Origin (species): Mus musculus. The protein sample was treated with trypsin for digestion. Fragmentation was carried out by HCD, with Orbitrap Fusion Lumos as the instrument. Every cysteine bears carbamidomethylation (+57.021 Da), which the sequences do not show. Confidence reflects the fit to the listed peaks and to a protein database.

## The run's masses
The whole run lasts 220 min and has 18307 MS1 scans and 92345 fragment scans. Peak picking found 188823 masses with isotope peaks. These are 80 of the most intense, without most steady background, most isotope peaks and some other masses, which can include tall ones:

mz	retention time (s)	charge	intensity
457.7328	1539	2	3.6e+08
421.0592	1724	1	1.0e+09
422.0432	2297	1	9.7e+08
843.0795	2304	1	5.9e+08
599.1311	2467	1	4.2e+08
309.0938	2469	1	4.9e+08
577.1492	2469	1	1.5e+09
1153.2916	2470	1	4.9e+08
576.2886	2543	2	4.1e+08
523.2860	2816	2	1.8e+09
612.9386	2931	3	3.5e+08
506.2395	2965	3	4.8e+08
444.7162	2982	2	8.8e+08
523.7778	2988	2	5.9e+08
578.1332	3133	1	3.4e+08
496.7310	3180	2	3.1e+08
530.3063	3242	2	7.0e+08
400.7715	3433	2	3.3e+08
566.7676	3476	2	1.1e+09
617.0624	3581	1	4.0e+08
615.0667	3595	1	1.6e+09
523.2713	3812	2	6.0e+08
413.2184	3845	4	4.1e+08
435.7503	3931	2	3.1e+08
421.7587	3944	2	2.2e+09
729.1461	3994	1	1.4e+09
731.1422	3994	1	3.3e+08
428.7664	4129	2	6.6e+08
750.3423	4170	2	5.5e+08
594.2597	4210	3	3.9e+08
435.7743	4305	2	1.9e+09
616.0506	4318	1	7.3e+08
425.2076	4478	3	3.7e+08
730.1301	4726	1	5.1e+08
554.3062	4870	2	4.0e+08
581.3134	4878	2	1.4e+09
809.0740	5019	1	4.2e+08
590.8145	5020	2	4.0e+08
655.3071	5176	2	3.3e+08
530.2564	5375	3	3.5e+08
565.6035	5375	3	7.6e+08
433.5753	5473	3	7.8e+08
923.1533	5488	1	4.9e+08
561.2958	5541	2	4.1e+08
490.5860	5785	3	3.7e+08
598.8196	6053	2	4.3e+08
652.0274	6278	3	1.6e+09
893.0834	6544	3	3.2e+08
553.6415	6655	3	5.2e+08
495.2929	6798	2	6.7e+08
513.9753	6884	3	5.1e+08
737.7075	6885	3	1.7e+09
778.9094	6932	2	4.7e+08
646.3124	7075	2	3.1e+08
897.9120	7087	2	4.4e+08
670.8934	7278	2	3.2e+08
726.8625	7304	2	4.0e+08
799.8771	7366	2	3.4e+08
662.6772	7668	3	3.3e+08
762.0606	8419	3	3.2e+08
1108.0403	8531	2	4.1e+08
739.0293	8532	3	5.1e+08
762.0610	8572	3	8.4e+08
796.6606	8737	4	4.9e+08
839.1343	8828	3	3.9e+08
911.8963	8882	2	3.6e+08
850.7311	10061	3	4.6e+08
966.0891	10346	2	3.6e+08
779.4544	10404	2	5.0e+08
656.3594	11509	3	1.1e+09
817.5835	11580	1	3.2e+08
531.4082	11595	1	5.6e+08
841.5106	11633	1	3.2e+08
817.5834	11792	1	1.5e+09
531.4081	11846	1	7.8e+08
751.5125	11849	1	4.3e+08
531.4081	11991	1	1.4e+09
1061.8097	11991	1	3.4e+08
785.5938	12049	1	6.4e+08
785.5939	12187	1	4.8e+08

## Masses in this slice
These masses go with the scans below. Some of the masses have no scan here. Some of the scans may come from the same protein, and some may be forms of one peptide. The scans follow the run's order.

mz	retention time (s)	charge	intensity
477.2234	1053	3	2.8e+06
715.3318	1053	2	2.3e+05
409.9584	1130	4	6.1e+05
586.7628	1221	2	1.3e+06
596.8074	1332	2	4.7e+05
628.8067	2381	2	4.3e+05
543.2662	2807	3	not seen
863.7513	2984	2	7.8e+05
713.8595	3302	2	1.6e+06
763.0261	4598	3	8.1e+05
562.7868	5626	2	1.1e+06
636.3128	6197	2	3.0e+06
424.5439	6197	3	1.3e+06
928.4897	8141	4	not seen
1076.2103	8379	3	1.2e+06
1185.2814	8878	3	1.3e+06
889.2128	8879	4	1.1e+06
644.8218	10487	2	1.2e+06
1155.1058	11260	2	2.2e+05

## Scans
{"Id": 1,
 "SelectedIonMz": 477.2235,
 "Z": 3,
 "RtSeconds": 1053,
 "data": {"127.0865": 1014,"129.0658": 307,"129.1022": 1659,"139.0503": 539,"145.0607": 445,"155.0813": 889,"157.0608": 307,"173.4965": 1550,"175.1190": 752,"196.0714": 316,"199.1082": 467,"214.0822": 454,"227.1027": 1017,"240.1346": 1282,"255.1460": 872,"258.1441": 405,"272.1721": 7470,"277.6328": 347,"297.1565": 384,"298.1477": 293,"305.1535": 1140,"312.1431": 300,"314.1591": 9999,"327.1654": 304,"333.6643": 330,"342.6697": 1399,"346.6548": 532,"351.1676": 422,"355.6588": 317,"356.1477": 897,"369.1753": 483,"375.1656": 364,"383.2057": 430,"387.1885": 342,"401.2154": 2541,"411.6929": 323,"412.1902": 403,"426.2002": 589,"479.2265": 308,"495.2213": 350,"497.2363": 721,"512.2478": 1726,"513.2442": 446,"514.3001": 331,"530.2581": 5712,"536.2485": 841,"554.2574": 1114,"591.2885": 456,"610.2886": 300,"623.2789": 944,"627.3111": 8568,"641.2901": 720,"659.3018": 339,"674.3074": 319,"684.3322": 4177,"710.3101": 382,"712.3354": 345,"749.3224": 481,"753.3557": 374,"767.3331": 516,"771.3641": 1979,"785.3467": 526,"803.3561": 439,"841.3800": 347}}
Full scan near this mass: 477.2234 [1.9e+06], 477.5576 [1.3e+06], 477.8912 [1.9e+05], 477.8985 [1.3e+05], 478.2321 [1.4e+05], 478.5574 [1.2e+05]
Peak labels:
mz,ion
175.1190,y1 +R
272.1721,y2 +P
401.2154,y3 +E
530.2581,y4 +E
627.3111,y5 +P
314.1591,y5^2
684.3322,y6 +G
342.6697,y6^2
771.3641,y7 +S
258.1441,b2 +EK
387.1885,b3 +E
659.3018,b7
803.3561,b9 +SG
255.1460,y2-NH3
383.2057,y3-H2O
512.2478,y4-H2O
610.2886,y5-NH3
305.1535,y5-H2O^2
333.6643,y6-H2O^2
753.3557,y7-H2O
240.1346,b2-H2O
369.1753,b3-H2O
426.2002,b4-H2O
497.2363,b5-H2O
554.2574,b6-H2O
277.6328,b6-H2O^2
641.2901,b7-H2O
785.3467,b9-H2O
127.0865,int(GP-CO)
129.0658,int(GA)
145.0607,int(GS)
155.0813,int(GP)
199.1082,int(PE-CO)
227.1027,int(PE)
356.1477,int(PEE)
Hits:
* EKEGAGSSGPEEPR 99%

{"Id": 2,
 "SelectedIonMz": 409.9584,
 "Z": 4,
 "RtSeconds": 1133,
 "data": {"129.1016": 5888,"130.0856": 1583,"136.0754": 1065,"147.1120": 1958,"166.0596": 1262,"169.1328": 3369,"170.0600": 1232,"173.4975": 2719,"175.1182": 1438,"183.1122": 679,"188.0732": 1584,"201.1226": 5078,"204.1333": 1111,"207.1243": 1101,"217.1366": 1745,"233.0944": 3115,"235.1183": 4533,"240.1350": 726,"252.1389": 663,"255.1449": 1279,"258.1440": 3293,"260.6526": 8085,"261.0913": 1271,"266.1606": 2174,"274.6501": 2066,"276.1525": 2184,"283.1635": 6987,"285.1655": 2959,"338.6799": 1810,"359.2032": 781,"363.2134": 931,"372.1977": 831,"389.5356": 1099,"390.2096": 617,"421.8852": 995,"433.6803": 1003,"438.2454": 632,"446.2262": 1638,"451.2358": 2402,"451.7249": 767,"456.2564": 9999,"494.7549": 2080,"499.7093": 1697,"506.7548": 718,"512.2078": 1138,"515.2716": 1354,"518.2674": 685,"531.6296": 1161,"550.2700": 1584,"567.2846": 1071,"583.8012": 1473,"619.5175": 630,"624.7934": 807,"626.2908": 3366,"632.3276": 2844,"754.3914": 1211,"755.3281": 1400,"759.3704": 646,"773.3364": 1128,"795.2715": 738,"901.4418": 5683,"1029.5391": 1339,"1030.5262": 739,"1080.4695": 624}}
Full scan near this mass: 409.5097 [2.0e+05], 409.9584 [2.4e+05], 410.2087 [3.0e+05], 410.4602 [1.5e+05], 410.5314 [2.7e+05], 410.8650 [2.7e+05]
Peak labels:
mz,ion
147.1120,y1 +K
276.1525,y2 +E
901.4418,y7
1029.5391,y8 +K
515.2716,y8^2
583.8012,y9^2 +H
389.5356,y9^3
632.3276,y10^2 +P
421.8852,y10^3
129.1016,y1-H2O
130.0856,y1-NH3
258.1440,y2-H2O
506.7548,y8-NH3^2
217.1366,a2
363.2134,int(PHK)
626.2908,int(PERQD)
Hits:
* LMEPHKPERQDEK 95%

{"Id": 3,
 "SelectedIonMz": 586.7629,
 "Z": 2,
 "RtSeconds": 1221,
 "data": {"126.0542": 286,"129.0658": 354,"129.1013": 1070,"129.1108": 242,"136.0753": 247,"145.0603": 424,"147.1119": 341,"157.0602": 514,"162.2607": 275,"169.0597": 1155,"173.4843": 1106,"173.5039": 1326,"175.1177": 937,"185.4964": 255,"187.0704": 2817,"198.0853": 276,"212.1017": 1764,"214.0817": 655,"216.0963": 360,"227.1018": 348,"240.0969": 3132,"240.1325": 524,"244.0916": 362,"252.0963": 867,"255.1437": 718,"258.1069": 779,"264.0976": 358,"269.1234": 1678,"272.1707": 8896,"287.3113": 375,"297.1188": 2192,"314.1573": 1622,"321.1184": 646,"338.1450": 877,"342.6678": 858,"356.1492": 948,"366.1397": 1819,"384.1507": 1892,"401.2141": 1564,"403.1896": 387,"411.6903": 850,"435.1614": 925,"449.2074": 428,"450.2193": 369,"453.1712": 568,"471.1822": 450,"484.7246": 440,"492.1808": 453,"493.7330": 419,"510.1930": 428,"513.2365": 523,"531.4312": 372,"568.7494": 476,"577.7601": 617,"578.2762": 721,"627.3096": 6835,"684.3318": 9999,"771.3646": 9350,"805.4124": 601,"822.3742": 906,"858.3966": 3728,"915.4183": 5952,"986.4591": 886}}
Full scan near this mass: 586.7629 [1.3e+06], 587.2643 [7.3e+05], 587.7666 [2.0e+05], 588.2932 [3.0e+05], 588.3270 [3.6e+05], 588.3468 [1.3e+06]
Compared with scan 1, this peptide measures about 257.14 Da lighter. Recurring here: scan 1's y1, y2, y3, y5, y6, y6^2 and y7.
Peak labels:
mz,ion
175.1177,y1 +R
272.1707,y2 +P
401.2141,y3 +E
627.3096,y5 +PE
684.3318,y6 +G
342.6678,y6^2
771.3646,y7 +S
858.3966,y8 +S
915.4183,y9 +G
986.4591,y10 +A
493.7330,y10^2
187.0704,b2 +EG
258.1069,b3 +A
255.1437,y2-NH3
513.2365,y4-NH3
449.2074,y9-H2O^2
484.7246,y10-H2O^2
169.0597,b2-H2O
240.0969,b3-H2O
297.1188,b4-H2O
384.1507,b5-H2O
471.1822,b6-H2O
577.7601,parent-H2O^2
129.0658,int(GA)
145.0603,int(GS)
198.0853,int(AGS-H2O)
216.0963,int(AGS)
227.1018,int(PE)
Hits:
* EGAGSSGPEEPR 99%

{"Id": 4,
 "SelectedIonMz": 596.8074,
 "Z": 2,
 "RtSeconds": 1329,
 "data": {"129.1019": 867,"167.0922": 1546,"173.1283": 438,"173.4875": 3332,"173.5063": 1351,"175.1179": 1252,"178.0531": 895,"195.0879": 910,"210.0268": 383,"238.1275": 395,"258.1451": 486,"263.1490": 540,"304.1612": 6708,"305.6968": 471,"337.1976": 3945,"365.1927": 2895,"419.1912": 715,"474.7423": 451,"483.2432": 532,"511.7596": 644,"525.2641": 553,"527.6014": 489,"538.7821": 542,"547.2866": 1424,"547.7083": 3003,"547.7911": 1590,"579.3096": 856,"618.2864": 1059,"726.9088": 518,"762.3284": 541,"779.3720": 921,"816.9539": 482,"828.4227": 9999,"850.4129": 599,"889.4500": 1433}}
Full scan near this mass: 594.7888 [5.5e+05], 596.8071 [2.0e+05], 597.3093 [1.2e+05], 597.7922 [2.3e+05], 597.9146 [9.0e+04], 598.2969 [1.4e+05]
Peak labels:
mz,ion
175.1179,y1 +R
304.1612,y2 +E
419.1912,y3 +N[Deamidated]
618.2864,y5 +AQ
828.4227,y7 +PL
483.2432,y8^2 +H
511.7596,y9^2 +G
365.1927,b4
889.4500,b9
337.1976,a4
167.0922,int(GH-CO)
195.0879,int(GH)
525.2641,int(PLAQN[Deamidated])
Hits:
* VAGHPLAQN[Deamidated]ER 99%

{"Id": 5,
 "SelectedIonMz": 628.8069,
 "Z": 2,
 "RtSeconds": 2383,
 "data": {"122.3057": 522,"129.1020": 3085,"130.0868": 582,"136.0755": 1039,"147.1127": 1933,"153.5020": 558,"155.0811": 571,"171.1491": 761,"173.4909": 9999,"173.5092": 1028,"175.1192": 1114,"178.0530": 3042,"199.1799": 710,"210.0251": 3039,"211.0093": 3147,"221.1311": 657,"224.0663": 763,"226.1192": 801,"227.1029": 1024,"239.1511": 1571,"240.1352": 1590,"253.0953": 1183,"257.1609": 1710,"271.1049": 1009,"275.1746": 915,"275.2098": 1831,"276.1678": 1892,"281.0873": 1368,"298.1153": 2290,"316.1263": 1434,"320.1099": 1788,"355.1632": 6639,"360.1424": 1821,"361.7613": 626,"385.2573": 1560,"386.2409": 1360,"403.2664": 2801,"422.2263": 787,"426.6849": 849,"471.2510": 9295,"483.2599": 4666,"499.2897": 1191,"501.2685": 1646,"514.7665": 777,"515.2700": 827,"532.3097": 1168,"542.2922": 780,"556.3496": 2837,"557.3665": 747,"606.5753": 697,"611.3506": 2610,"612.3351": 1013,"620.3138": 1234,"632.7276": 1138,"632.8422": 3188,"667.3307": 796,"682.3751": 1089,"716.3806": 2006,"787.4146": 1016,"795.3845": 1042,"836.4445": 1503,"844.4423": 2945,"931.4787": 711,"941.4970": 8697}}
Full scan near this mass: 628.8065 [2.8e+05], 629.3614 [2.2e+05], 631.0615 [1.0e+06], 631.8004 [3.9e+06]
Peak labels:
mz,ion
147.1127,y1 +K
275.1746,y3 +GA
556.3496,y6 +PAL
716.3806,y7 +C
787.4146,y8 +A
844.4423,y9 +G
941.4970,y10 +P
471.2510,y10^2
514.7665,y11^2 +S
316.1263,b5
129.1020,y1-H2O
130.0868,y1-NH3
257.1609,y3-H2O
298.1153,b5-H2O
226.1192,int(PGA)
515.2700,y11^2 M+1
Hits:
* GGGGSPGACPALGAK 99%

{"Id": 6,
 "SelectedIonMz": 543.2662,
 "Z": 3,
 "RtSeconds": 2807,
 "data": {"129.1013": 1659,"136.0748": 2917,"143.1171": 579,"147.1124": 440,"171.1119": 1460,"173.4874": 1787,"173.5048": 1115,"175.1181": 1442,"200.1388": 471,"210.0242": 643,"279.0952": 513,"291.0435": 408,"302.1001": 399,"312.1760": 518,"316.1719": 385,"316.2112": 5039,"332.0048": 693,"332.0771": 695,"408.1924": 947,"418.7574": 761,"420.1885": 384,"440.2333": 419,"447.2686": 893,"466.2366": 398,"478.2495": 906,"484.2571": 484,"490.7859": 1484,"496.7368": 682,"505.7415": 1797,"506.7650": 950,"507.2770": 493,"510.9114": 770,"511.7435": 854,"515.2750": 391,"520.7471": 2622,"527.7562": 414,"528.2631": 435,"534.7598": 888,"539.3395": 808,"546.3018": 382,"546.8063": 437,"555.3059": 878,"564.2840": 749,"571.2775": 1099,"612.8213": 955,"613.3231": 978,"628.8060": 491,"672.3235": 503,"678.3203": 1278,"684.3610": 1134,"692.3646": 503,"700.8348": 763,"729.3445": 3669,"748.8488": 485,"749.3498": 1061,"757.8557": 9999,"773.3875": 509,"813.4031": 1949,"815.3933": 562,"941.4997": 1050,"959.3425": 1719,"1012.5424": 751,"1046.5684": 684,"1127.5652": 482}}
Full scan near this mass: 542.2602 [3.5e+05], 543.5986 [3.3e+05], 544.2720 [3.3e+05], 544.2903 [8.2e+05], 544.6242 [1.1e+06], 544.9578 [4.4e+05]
Peak labels:
mz,ion
175.1181,y1 +R
312.1760,y2 +H
440.2333,y3 +Q
571.2775,y4 +M
684.3610,y5 +I
813.4031,y6 +E
941.4997,y7 +K
1012.5424,y8 +A
506.7650,y8^2
1127.5652,y9 +D
564.2840,y9^2
628.8060,y10^2 +E
672.3235,y11^2 +S
700.8348,y12^2 +G
729.3445,y13^2 +G
757.8557,y14^2 +G
171.1119,b2 +LG
815.3933,b9
408.1924,b9^2
748.8488,y14-H2O^2
749.3498,y14-NH3^2
520.7471,b11-NH3^2
143.1171,a2
200.1388,a3
Hits:
* LGGGSEDAKEIMQHR 99%

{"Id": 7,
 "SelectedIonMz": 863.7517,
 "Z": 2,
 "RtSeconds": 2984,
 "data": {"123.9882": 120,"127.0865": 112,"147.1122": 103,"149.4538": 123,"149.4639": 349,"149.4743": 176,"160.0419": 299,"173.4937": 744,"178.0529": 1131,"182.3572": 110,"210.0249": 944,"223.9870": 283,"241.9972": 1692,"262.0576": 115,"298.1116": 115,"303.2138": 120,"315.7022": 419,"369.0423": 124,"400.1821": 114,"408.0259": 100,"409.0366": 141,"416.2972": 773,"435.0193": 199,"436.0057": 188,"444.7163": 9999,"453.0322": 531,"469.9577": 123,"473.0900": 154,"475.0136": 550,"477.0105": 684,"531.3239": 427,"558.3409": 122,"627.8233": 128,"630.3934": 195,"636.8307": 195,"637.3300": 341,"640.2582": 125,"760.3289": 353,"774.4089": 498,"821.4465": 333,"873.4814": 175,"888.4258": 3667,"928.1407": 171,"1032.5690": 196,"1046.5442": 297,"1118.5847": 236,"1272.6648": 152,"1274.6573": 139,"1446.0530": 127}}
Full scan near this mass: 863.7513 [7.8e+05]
Peak labels: nothing assigned
Hits: not identified

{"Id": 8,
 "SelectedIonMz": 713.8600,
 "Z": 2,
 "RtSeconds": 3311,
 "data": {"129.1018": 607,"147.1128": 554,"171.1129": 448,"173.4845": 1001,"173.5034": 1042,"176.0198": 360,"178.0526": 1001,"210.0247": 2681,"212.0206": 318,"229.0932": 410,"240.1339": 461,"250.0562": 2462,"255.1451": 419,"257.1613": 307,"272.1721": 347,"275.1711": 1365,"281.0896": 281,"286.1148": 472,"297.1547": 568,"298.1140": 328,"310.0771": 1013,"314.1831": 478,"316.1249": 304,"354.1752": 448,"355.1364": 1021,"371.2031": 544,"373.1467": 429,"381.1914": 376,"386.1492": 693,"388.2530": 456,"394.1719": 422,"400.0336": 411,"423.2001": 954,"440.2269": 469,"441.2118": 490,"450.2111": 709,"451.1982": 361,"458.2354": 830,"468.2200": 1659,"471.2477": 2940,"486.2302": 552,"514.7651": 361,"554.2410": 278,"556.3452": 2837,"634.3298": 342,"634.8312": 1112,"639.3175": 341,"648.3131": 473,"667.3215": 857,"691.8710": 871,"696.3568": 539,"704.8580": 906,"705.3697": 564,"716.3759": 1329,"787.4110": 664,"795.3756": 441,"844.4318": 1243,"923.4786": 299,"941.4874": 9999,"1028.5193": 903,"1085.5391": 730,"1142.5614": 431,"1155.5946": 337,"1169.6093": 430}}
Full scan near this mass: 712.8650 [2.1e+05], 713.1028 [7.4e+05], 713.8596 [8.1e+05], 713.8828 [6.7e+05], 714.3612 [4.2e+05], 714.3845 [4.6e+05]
Relative to scan 5, this peptide measures about 170.11 Da heavier. The peaks in common include that scan's y3, y6, y7, y8, y9, y10, y10^2 and y11^2. Shifted by that mass: scan 5's b5 to 486.2302 (b7 here).
Peak labels:
mz,ion
147.1128,y1 +K
275.1711,y3 +GA
388.2530,y4 +L
556.3452,y6 +PA
716.3759,y7 +C
787.4110,y8 +A
844.4318,y9 +G
941.4874,y10 +P
471.2477,y10^2
1028.5193,y11 +S
514.7651,y11^2
1085.5391,y12 +G
1142.5614,y13 +G
171.1129,b2 +LG
486.2302,b7
129.1018,y1-H2O
257.1613,y3-H2O
648.3131,y16-H2O^2
381.1914,b6-H2O
468.2200,b7-H2O
458.2354,a7
704.8580,parent-H2O^2
229.0932,int(GGGG)
386.1492,int(PGAC)
554.2410,int(PGACPA)
Hits:
* LGGGGGSPGACPALGAK 99%

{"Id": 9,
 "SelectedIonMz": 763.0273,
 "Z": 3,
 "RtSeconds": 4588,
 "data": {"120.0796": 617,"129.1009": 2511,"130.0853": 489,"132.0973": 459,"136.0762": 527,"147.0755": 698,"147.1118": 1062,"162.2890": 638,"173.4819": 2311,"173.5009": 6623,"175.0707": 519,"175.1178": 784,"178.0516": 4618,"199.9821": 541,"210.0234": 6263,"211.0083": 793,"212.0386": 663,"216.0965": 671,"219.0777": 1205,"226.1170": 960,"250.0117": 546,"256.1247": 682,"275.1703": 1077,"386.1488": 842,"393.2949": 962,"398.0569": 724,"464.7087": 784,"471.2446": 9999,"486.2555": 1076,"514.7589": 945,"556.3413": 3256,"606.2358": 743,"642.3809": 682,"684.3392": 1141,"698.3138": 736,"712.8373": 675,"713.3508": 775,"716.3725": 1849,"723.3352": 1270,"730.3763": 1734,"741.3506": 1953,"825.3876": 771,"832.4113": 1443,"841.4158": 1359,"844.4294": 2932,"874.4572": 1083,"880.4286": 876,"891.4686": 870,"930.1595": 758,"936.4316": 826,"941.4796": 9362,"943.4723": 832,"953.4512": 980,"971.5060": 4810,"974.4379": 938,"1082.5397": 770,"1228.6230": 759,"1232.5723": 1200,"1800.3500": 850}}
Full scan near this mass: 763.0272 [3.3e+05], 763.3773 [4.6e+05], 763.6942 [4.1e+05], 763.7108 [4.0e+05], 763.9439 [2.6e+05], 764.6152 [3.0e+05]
Against scan 8, the neutral mass is about 860.35 Da heavier. The peaks in common include scan 8's y1, y3, y6, y7, y9, y10, y10^2 and y11^2.
Peak labels:
mz,ion
147.1118,y1 +K
275.1703,y3 +GA
556.3413,y6 +PAL
716.3725,y7 +C
844.4294,y9 +GA
941.4796,y10 +P
471.2446,y10^2
514.7589,y11^2 +S
841.4158,y20^2
175.0707,b2 +SS
606.2358,b7
974.4379,b11
129.1009,y1-H2O
130.0853,y1-NH3
832.4113,y20-H2O^2
147.0755,a2
216.0965,int(SGA)
226.1170,int(PGA)
386.1488,int(PGAC)
Hits:
* SSSSGAEPSALGGGGGSPGACPALGAK 90%

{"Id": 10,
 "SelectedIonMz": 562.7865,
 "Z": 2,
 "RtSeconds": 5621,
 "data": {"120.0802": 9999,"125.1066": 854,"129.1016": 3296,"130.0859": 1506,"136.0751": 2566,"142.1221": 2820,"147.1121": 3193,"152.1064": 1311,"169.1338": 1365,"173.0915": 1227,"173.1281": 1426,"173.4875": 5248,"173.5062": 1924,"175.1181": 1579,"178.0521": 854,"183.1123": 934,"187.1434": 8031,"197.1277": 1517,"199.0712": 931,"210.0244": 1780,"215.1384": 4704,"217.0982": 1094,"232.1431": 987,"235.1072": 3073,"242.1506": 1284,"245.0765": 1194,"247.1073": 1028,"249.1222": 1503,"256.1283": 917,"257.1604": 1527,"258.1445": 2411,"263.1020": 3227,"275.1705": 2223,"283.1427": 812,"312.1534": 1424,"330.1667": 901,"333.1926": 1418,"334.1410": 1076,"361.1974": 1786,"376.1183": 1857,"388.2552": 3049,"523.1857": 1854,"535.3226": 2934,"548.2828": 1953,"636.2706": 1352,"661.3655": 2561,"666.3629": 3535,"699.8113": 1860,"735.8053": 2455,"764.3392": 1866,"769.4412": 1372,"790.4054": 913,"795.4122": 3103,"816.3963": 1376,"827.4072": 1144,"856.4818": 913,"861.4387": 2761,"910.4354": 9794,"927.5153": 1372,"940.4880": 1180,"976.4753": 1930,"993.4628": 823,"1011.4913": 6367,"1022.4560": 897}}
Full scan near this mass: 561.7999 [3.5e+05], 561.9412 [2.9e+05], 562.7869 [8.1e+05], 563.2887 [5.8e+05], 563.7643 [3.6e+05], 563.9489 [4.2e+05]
Peak labels:
mz,ion
147.1121,y1 +K
275.1705,y2 +Q
388.2552,y3 +L
535.3226,y4 +F
666.3629,y5 +M
795.4122,y6 +E
910.4354,y7 +D
1011.4913,y8 +T
215.1384,b2 +LT
330.1667,b3 +D
129.1016,y1-H2O
130.0859,y1-NH3
257.1604,y2-H2O
258.1445,y2-NH3
993.4628,y8-H2O
197.1277,b2-H2O
312.1534,b3-H2O
187.1434,a2
242.1506,int(LQ)
245.0765,int(DE)
376.1183,int(DEM)
523.1857,int(DEMF)
120.0802,Imm-F
Hits:
* LTDEMFLQK 99%

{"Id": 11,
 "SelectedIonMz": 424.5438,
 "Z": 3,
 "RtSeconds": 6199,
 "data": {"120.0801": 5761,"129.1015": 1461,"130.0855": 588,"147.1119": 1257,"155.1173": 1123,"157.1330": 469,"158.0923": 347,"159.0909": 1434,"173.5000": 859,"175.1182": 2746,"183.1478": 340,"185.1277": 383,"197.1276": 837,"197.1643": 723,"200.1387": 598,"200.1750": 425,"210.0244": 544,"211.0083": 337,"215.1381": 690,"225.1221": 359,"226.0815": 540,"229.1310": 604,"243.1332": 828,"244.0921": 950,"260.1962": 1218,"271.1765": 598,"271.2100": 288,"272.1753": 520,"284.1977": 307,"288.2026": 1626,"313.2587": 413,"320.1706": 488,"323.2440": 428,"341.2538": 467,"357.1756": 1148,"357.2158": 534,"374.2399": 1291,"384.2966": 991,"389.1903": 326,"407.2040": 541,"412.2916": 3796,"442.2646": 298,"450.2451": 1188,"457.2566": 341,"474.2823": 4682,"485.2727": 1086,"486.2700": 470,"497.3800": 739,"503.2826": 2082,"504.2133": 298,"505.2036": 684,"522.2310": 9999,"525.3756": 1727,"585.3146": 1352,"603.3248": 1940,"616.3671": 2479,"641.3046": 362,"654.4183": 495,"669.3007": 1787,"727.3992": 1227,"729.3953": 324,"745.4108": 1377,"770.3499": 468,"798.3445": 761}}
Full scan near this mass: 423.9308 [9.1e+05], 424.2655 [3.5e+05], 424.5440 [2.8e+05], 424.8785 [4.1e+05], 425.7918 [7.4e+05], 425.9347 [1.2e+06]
Peak labels:
mz,ion
175.1182,y1 +R
288.2026,y2 +L
474.2823,y3 +W
603.3248,y4 +E
320.1706,b2 +RY
407.2040,b3 +S
522.2310,b4 +D
669.3007,b5 +F
798.3445,b6 +E
158.0923,y1-NH3
271.1765,y2-NH3
457.2566,y3-NH3
229.1310,y3-NH3^2
585.3146,y4-H2O
389.1903,b3-H2O
505.2036,b4-NH3
641.3046,a5
770.3499,a6
120.0801,Imm-F
159.0909,Imm-W
Hits:
* RYSDFEWLR 99%
Further peaks fit a co-eluting peptide: KVLAIELENLK/3 at m/z 423.93, with y1 147.1119, y2 260.1962, b3 341.2538, y3 374.2399, b4 412.2916, y4 503.2826, b5 525.3756, y5 616.3671, b6 654.4183, y6 745.4108

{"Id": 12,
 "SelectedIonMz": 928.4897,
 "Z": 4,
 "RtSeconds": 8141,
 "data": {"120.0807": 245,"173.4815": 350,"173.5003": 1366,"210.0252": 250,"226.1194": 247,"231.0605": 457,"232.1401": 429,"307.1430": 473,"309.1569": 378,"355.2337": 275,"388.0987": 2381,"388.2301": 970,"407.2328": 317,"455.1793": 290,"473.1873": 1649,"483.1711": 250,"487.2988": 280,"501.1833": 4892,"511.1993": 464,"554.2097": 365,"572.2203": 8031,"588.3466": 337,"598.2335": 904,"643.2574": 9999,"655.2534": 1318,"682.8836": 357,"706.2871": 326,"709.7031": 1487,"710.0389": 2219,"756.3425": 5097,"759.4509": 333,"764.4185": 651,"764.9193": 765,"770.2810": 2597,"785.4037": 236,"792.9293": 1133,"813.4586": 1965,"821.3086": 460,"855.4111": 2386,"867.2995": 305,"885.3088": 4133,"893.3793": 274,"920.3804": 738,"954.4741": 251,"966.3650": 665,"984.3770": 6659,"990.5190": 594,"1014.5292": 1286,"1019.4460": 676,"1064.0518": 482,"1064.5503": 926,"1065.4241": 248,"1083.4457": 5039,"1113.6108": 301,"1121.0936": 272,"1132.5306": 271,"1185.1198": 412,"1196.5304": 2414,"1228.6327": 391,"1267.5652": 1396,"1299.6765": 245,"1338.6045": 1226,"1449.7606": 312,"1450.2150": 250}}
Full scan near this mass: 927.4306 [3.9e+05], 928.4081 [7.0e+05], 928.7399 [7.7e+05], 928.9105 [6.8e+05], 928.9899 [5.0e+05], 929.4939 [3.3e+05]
Peak labels:
mz,ion
232.1401,y2 +GR
388.2301,y4 +GV
487.2988,y5 +V
588.3466,y6 +T
813.4586,y8 +PQ
407.2328,y8^2
1014.5292,y10 +SN
1113.6108,y11 +V
1228.6327,y12 +D
682.8836,b12^2
764.4185,b13^2 +Y
792.9293,b14^2 +G
990.5190,b18^2
1064.0518,b19^2 +F
709.7031,b19^3
1185.1198,b21^2 +LE
120.0807,Imm-F
710.0389,b19^3 M+1
764.9193,b13^2 M+1
1064.5503,b19^2 M+1
Hits:
* RLITKPQNLNDAYGPPSNFLEIDVSNPQTVGVGR at M+1 90%

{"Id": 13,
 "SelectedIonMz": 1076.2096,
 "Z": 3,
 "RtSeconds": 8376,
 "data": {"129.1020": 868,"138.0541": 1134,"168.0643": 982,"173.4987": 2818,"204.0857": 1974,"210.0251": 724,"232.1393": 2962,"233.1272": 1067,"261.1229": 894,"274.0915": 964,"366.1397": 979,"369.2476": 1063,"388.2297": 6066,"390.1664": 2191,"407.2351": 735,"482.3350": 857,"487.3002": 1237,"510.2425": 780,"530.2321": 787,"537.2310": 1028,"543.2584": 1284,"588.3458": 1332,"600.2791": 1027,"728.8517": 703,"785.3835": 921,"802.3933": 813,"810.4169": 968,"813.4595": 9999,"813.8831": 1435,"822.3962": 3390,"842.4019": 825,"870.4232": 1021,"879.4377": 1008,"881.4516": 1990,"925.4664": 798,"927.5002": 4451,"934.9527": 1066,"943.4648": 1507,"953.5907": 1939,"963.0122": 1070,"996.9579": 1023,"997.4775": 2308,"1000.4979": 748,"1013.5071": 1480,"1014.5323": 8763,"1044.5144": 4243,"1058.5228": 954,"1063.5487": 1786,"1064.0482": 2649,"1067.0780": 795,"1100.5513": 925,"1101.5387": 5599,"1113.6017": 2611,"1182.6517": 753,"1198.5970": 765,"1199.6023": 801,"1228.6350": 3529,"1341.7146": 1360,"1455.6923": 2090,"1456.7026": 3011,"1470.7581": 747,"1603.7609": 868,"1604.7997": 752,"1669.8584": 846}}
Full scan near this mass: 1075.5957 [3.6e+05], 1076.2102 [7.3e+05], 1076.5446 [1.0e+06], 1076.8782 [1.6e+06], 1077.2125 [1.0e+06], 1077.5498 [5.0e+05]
Peak labels:
mz,ion
232.1393,y2 +GR
388.2297,y4 +GV
487.3002,y5 +V
588.3458,y6 +T
813.4595,y8 +PQ
407.2351,y8^2
927.5002,y9 +N
1014.5323,y10 +S
1113.6017,y11 +V
1228.6350,y12 +D
1341.7146,y13 +I
1470.7581,y14 +E
1063.5487,y20^2
810.4169,b7
881.4516,b8 +A
1044.5144,b9 +Y
1101.5387,b10 +G
1198.5970,b11 +P
822.3962,b15^2
943.4648,b17^2 +LE
813.8831,b15-NH3^2
870.4232,b16-NH3^2
934.9527,b17-NH3^2
543.2584,int(PPSNF)
1064.0482,y20^2 M+1
1199.6023,b11 M+1
Hits:
* KPQNLNDAYGPPSNFLEIDVSNPQTVGVGR 99%

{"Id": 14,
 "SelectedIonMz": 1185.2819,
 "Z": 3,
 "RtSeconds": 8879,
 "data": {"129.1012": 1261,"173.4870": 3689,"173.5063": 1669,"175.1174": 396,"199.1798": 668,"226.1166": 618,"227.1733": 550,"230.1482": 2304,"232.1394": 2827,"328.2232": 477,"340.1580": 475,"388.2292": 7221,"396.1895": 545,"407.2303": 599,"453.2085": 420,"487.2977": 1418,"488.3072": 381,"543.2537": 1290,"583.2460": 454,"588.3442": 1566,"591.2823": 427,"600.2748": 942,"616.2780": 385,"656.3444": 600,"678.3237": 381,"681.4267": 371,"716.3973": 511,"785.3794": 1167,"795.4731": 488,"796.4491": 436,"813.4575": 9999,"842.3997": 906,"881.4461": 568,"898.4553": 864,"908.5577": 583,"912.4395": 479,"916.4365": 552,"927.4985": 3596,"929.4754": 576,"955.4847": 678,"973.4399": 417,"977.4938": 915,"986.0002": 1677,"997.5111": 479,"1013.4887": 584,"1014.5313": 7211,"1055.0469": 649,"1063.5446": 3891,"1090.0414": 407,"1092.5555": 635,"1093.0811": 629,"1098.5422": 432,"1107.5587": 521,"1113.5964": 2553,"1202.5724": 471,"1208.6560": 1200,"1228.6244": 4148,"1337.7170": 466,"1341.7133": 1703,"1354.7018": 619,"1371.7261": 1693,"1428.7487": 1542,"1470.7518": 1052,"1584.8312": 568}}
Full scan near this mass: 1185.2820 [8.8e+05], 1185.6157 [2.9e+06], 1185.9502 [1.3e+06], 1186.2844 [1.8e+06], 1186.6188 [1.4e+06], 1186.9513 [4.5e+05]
Against scan 13, this peptide measures about 327.22 Da heavier. The peaks in common include that scan's y8^2, y9, y10, y11, y12, y13, y14 and y20^2. Shifted by that mass, divided by the ion's charge: scan 13's b8 to 1208.6560 (b11 here), b9 to 1371.7261 (b12 here), b10 to 1428.7487 (b13 here), b15^2 to 986.0002 (b18^2 here).
Peak labels:
mz,ion
175.1174,y1 +R
232.1394,y2 +G
388.2292,y4 +GV
487.2977,y5 +V
588.3442,y6 +T
716.3973,y7 +Q
813.4575,y8 +P
407.2303,y8^2
927.4985,y9 +N
1014.5313,y10 +S
1113.5964,y11 +V
1228.6244,y12 +D
1341.7133,y13 +I
1470.7518,y14 +E
1063.5446,y20^2
227.1733,b2 +LI
328.2232,b3 +T
681.4267,b6 +KPQ
795.4731,b7 +N
908.5577,b8 +L
1208.6560,b11 +NDA
1371.7261,b12 +Y
1428.7487,b13 +G
986.0002,b18^2
997.5111,y10-NH3
1354.7018,b12-NH3
977.4938,b18-NH3^2
1098.5422,b20-NH3^2
199.1798,a2
226.1166,int(PQ)
230.1482,int(TK)
340.1580,int(PQN)
396.1895,int(PPSN)
543.2537,int(PPSNF)
Hits:
* LITKPQNLNDAYGPPSNFLEIDVSNPQTVGVGR 99%

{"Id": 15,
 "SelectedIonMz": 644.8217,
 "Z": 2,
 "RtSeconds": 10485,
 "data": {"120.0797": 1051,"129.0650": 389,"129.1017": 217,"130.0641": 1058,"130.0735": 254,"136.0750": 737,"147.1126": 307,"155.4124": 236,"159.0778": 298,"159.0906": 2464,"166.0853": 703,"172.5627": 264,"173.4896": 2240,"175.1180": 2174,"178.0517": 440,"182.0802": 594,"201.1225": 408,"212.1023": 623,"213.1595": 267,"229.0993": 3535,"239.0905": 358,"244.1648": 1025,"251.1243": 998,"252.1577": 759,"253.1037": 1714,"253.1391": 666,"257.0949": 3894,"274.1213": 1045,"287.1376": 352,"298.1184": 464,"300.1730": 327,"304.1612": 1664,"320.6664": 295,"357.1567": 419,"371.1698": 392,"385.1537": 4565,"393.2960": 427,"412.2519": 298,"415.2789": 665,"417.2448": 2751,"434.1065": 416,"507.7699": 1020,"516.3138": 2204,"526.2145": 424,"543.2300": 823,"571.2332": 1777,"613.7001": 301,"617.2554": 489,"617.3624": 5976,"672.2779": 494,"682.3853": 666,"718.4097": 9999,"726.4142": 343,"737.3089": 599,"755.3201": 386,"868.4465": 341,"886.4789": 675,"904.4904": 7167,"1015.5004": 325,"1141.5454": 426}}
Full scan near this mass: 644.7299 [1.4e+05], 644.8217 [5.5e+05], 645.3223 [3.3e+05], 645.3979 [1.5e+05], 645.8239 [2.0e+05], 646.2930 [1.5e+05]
Peak labels:
mz,ion
175.1180,y1 +R
304.1612,y2 +E
417.2448,y3 +I
516.3138,y4 +V
617.3624,y5 +T
718.4097,y6 +T
904.4904,y7 +W
274.1213,b2 +CL
385.1537,b3 +Q[Ammonia-loss]
571.2332,b4 +W
672.2779,b5 +T
287.1376,y2-NH3
886.4789,y7-H2O
755.3201,b6-H2O
357.1567,a3
201.1225,int(TV)
213.1595,int(VI)
298.1184,int(Q[Ammonia-loss]W)
159.0906,Imm-W
Hits:
* CLQ[Ammonia-loss]WTTVIER 70%
* another sequence or form 30%

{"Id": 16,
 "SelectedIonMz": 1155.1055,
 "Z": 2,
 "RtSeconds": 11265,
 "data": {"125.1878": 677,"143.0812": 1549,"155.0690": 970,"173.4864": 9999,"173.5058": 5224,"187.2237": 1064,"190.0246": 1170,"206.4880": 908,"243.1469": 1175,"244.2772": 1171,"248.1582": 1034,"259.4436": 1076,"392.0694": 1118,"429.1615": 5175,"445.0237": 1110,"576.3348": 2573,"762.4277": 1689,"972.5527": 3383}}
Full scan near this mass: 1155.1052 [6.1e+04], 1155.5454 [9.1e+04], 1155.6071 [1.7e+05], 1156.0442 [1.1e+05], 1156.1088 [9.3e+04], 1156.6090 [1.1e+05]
Peak labels:
mz,ion
248.1582,y2 +KT
576.3348,y5 +TLN
972.5527,y8 +PLW
143.0812,b2 +AA
243.1469,a3
429.1615,int(PTDD)
Hits:
* AAQPTDDPLSLLDPLWTLNKT 90%

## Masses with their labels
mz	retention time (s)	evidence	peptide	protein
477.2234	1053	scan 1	EKEGAGSSGPEEPR	Bin2
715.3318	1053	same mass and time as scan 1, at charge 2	EKEGAGSSGPEEPR	Bin2
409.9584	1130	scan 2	LMEPHKPERQDEK	Ppm1f
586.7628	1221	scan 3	EGAGSSGPEEPR	Bin2
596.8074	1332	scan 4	VAGHPLAQN[Deamidated]ER	Snx3
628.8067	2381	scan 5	GGGGSPGACPALGAK	Rtn3
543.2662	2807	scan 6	LGGGSEDAKEIMQHR	Akt1
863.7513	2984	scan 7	no label	-
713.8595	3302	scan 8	LGGGGGSPGACPALGAK	Rtn3
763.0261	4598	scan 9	SSSSGAEPSALGGGGGSPGACPALGAK	Rtn3
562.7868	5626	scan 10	LTDEMFLQK	Ppm1f
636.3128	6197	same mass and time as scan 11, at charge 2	RYSDFEWLR	Snx3
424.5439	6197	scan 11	RYSDFEWLR	Snx3
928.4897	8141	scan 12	RLITKPQNLNDAYGPPSNFLEIDVSNPQTVGVGR at M+1	Snx3
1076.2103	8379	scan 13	KPQNLNDAYGPPSNFLEIDVSNPQTVGVGR	Snx3
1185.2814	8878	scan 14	LITKPQNLNDAYGPPSNFLEIDVSNPQTVGVGR	Snx3
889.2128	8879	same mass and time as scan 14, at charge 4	LITKPQNLNDAYGPPSNFLEIDVSNPQTVGVGR	Snx3
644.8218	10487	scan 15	CLQ[Ammonia-loss]WTTVIER (uncertain)	Akt1 (or a close relative), if the peptide is right
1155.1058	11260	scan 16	AAQPTDDPLSLLDPLWTLNKT	Ptpn23

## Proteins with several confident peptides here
- Scans 1 and 3: 2 peptides of Bridging integrator 2 (Bin2, D3Z6Q9). These scans cover residues 457-470 of its 489 residues.
- Scans 2 and 10: 2 peptides of Protein phosphatase 1F (Ppm1f, Q8CGA0). These scans cover residues 234-242 and 285-297 of its 452 residues.
- Scans 4, 11, 12, 13 and 14: 5 peptides of Sorting nexin-3 (Snx3, O70492). These scans cover residues 10-43, 70-78 and 129-139 of its 162 residues.
- Scans 5, 8 and 9: 3 peptides of Reticulon-3 (Rtn3, Q9ES97). These scans cover residues 15-41 of its 964 residues.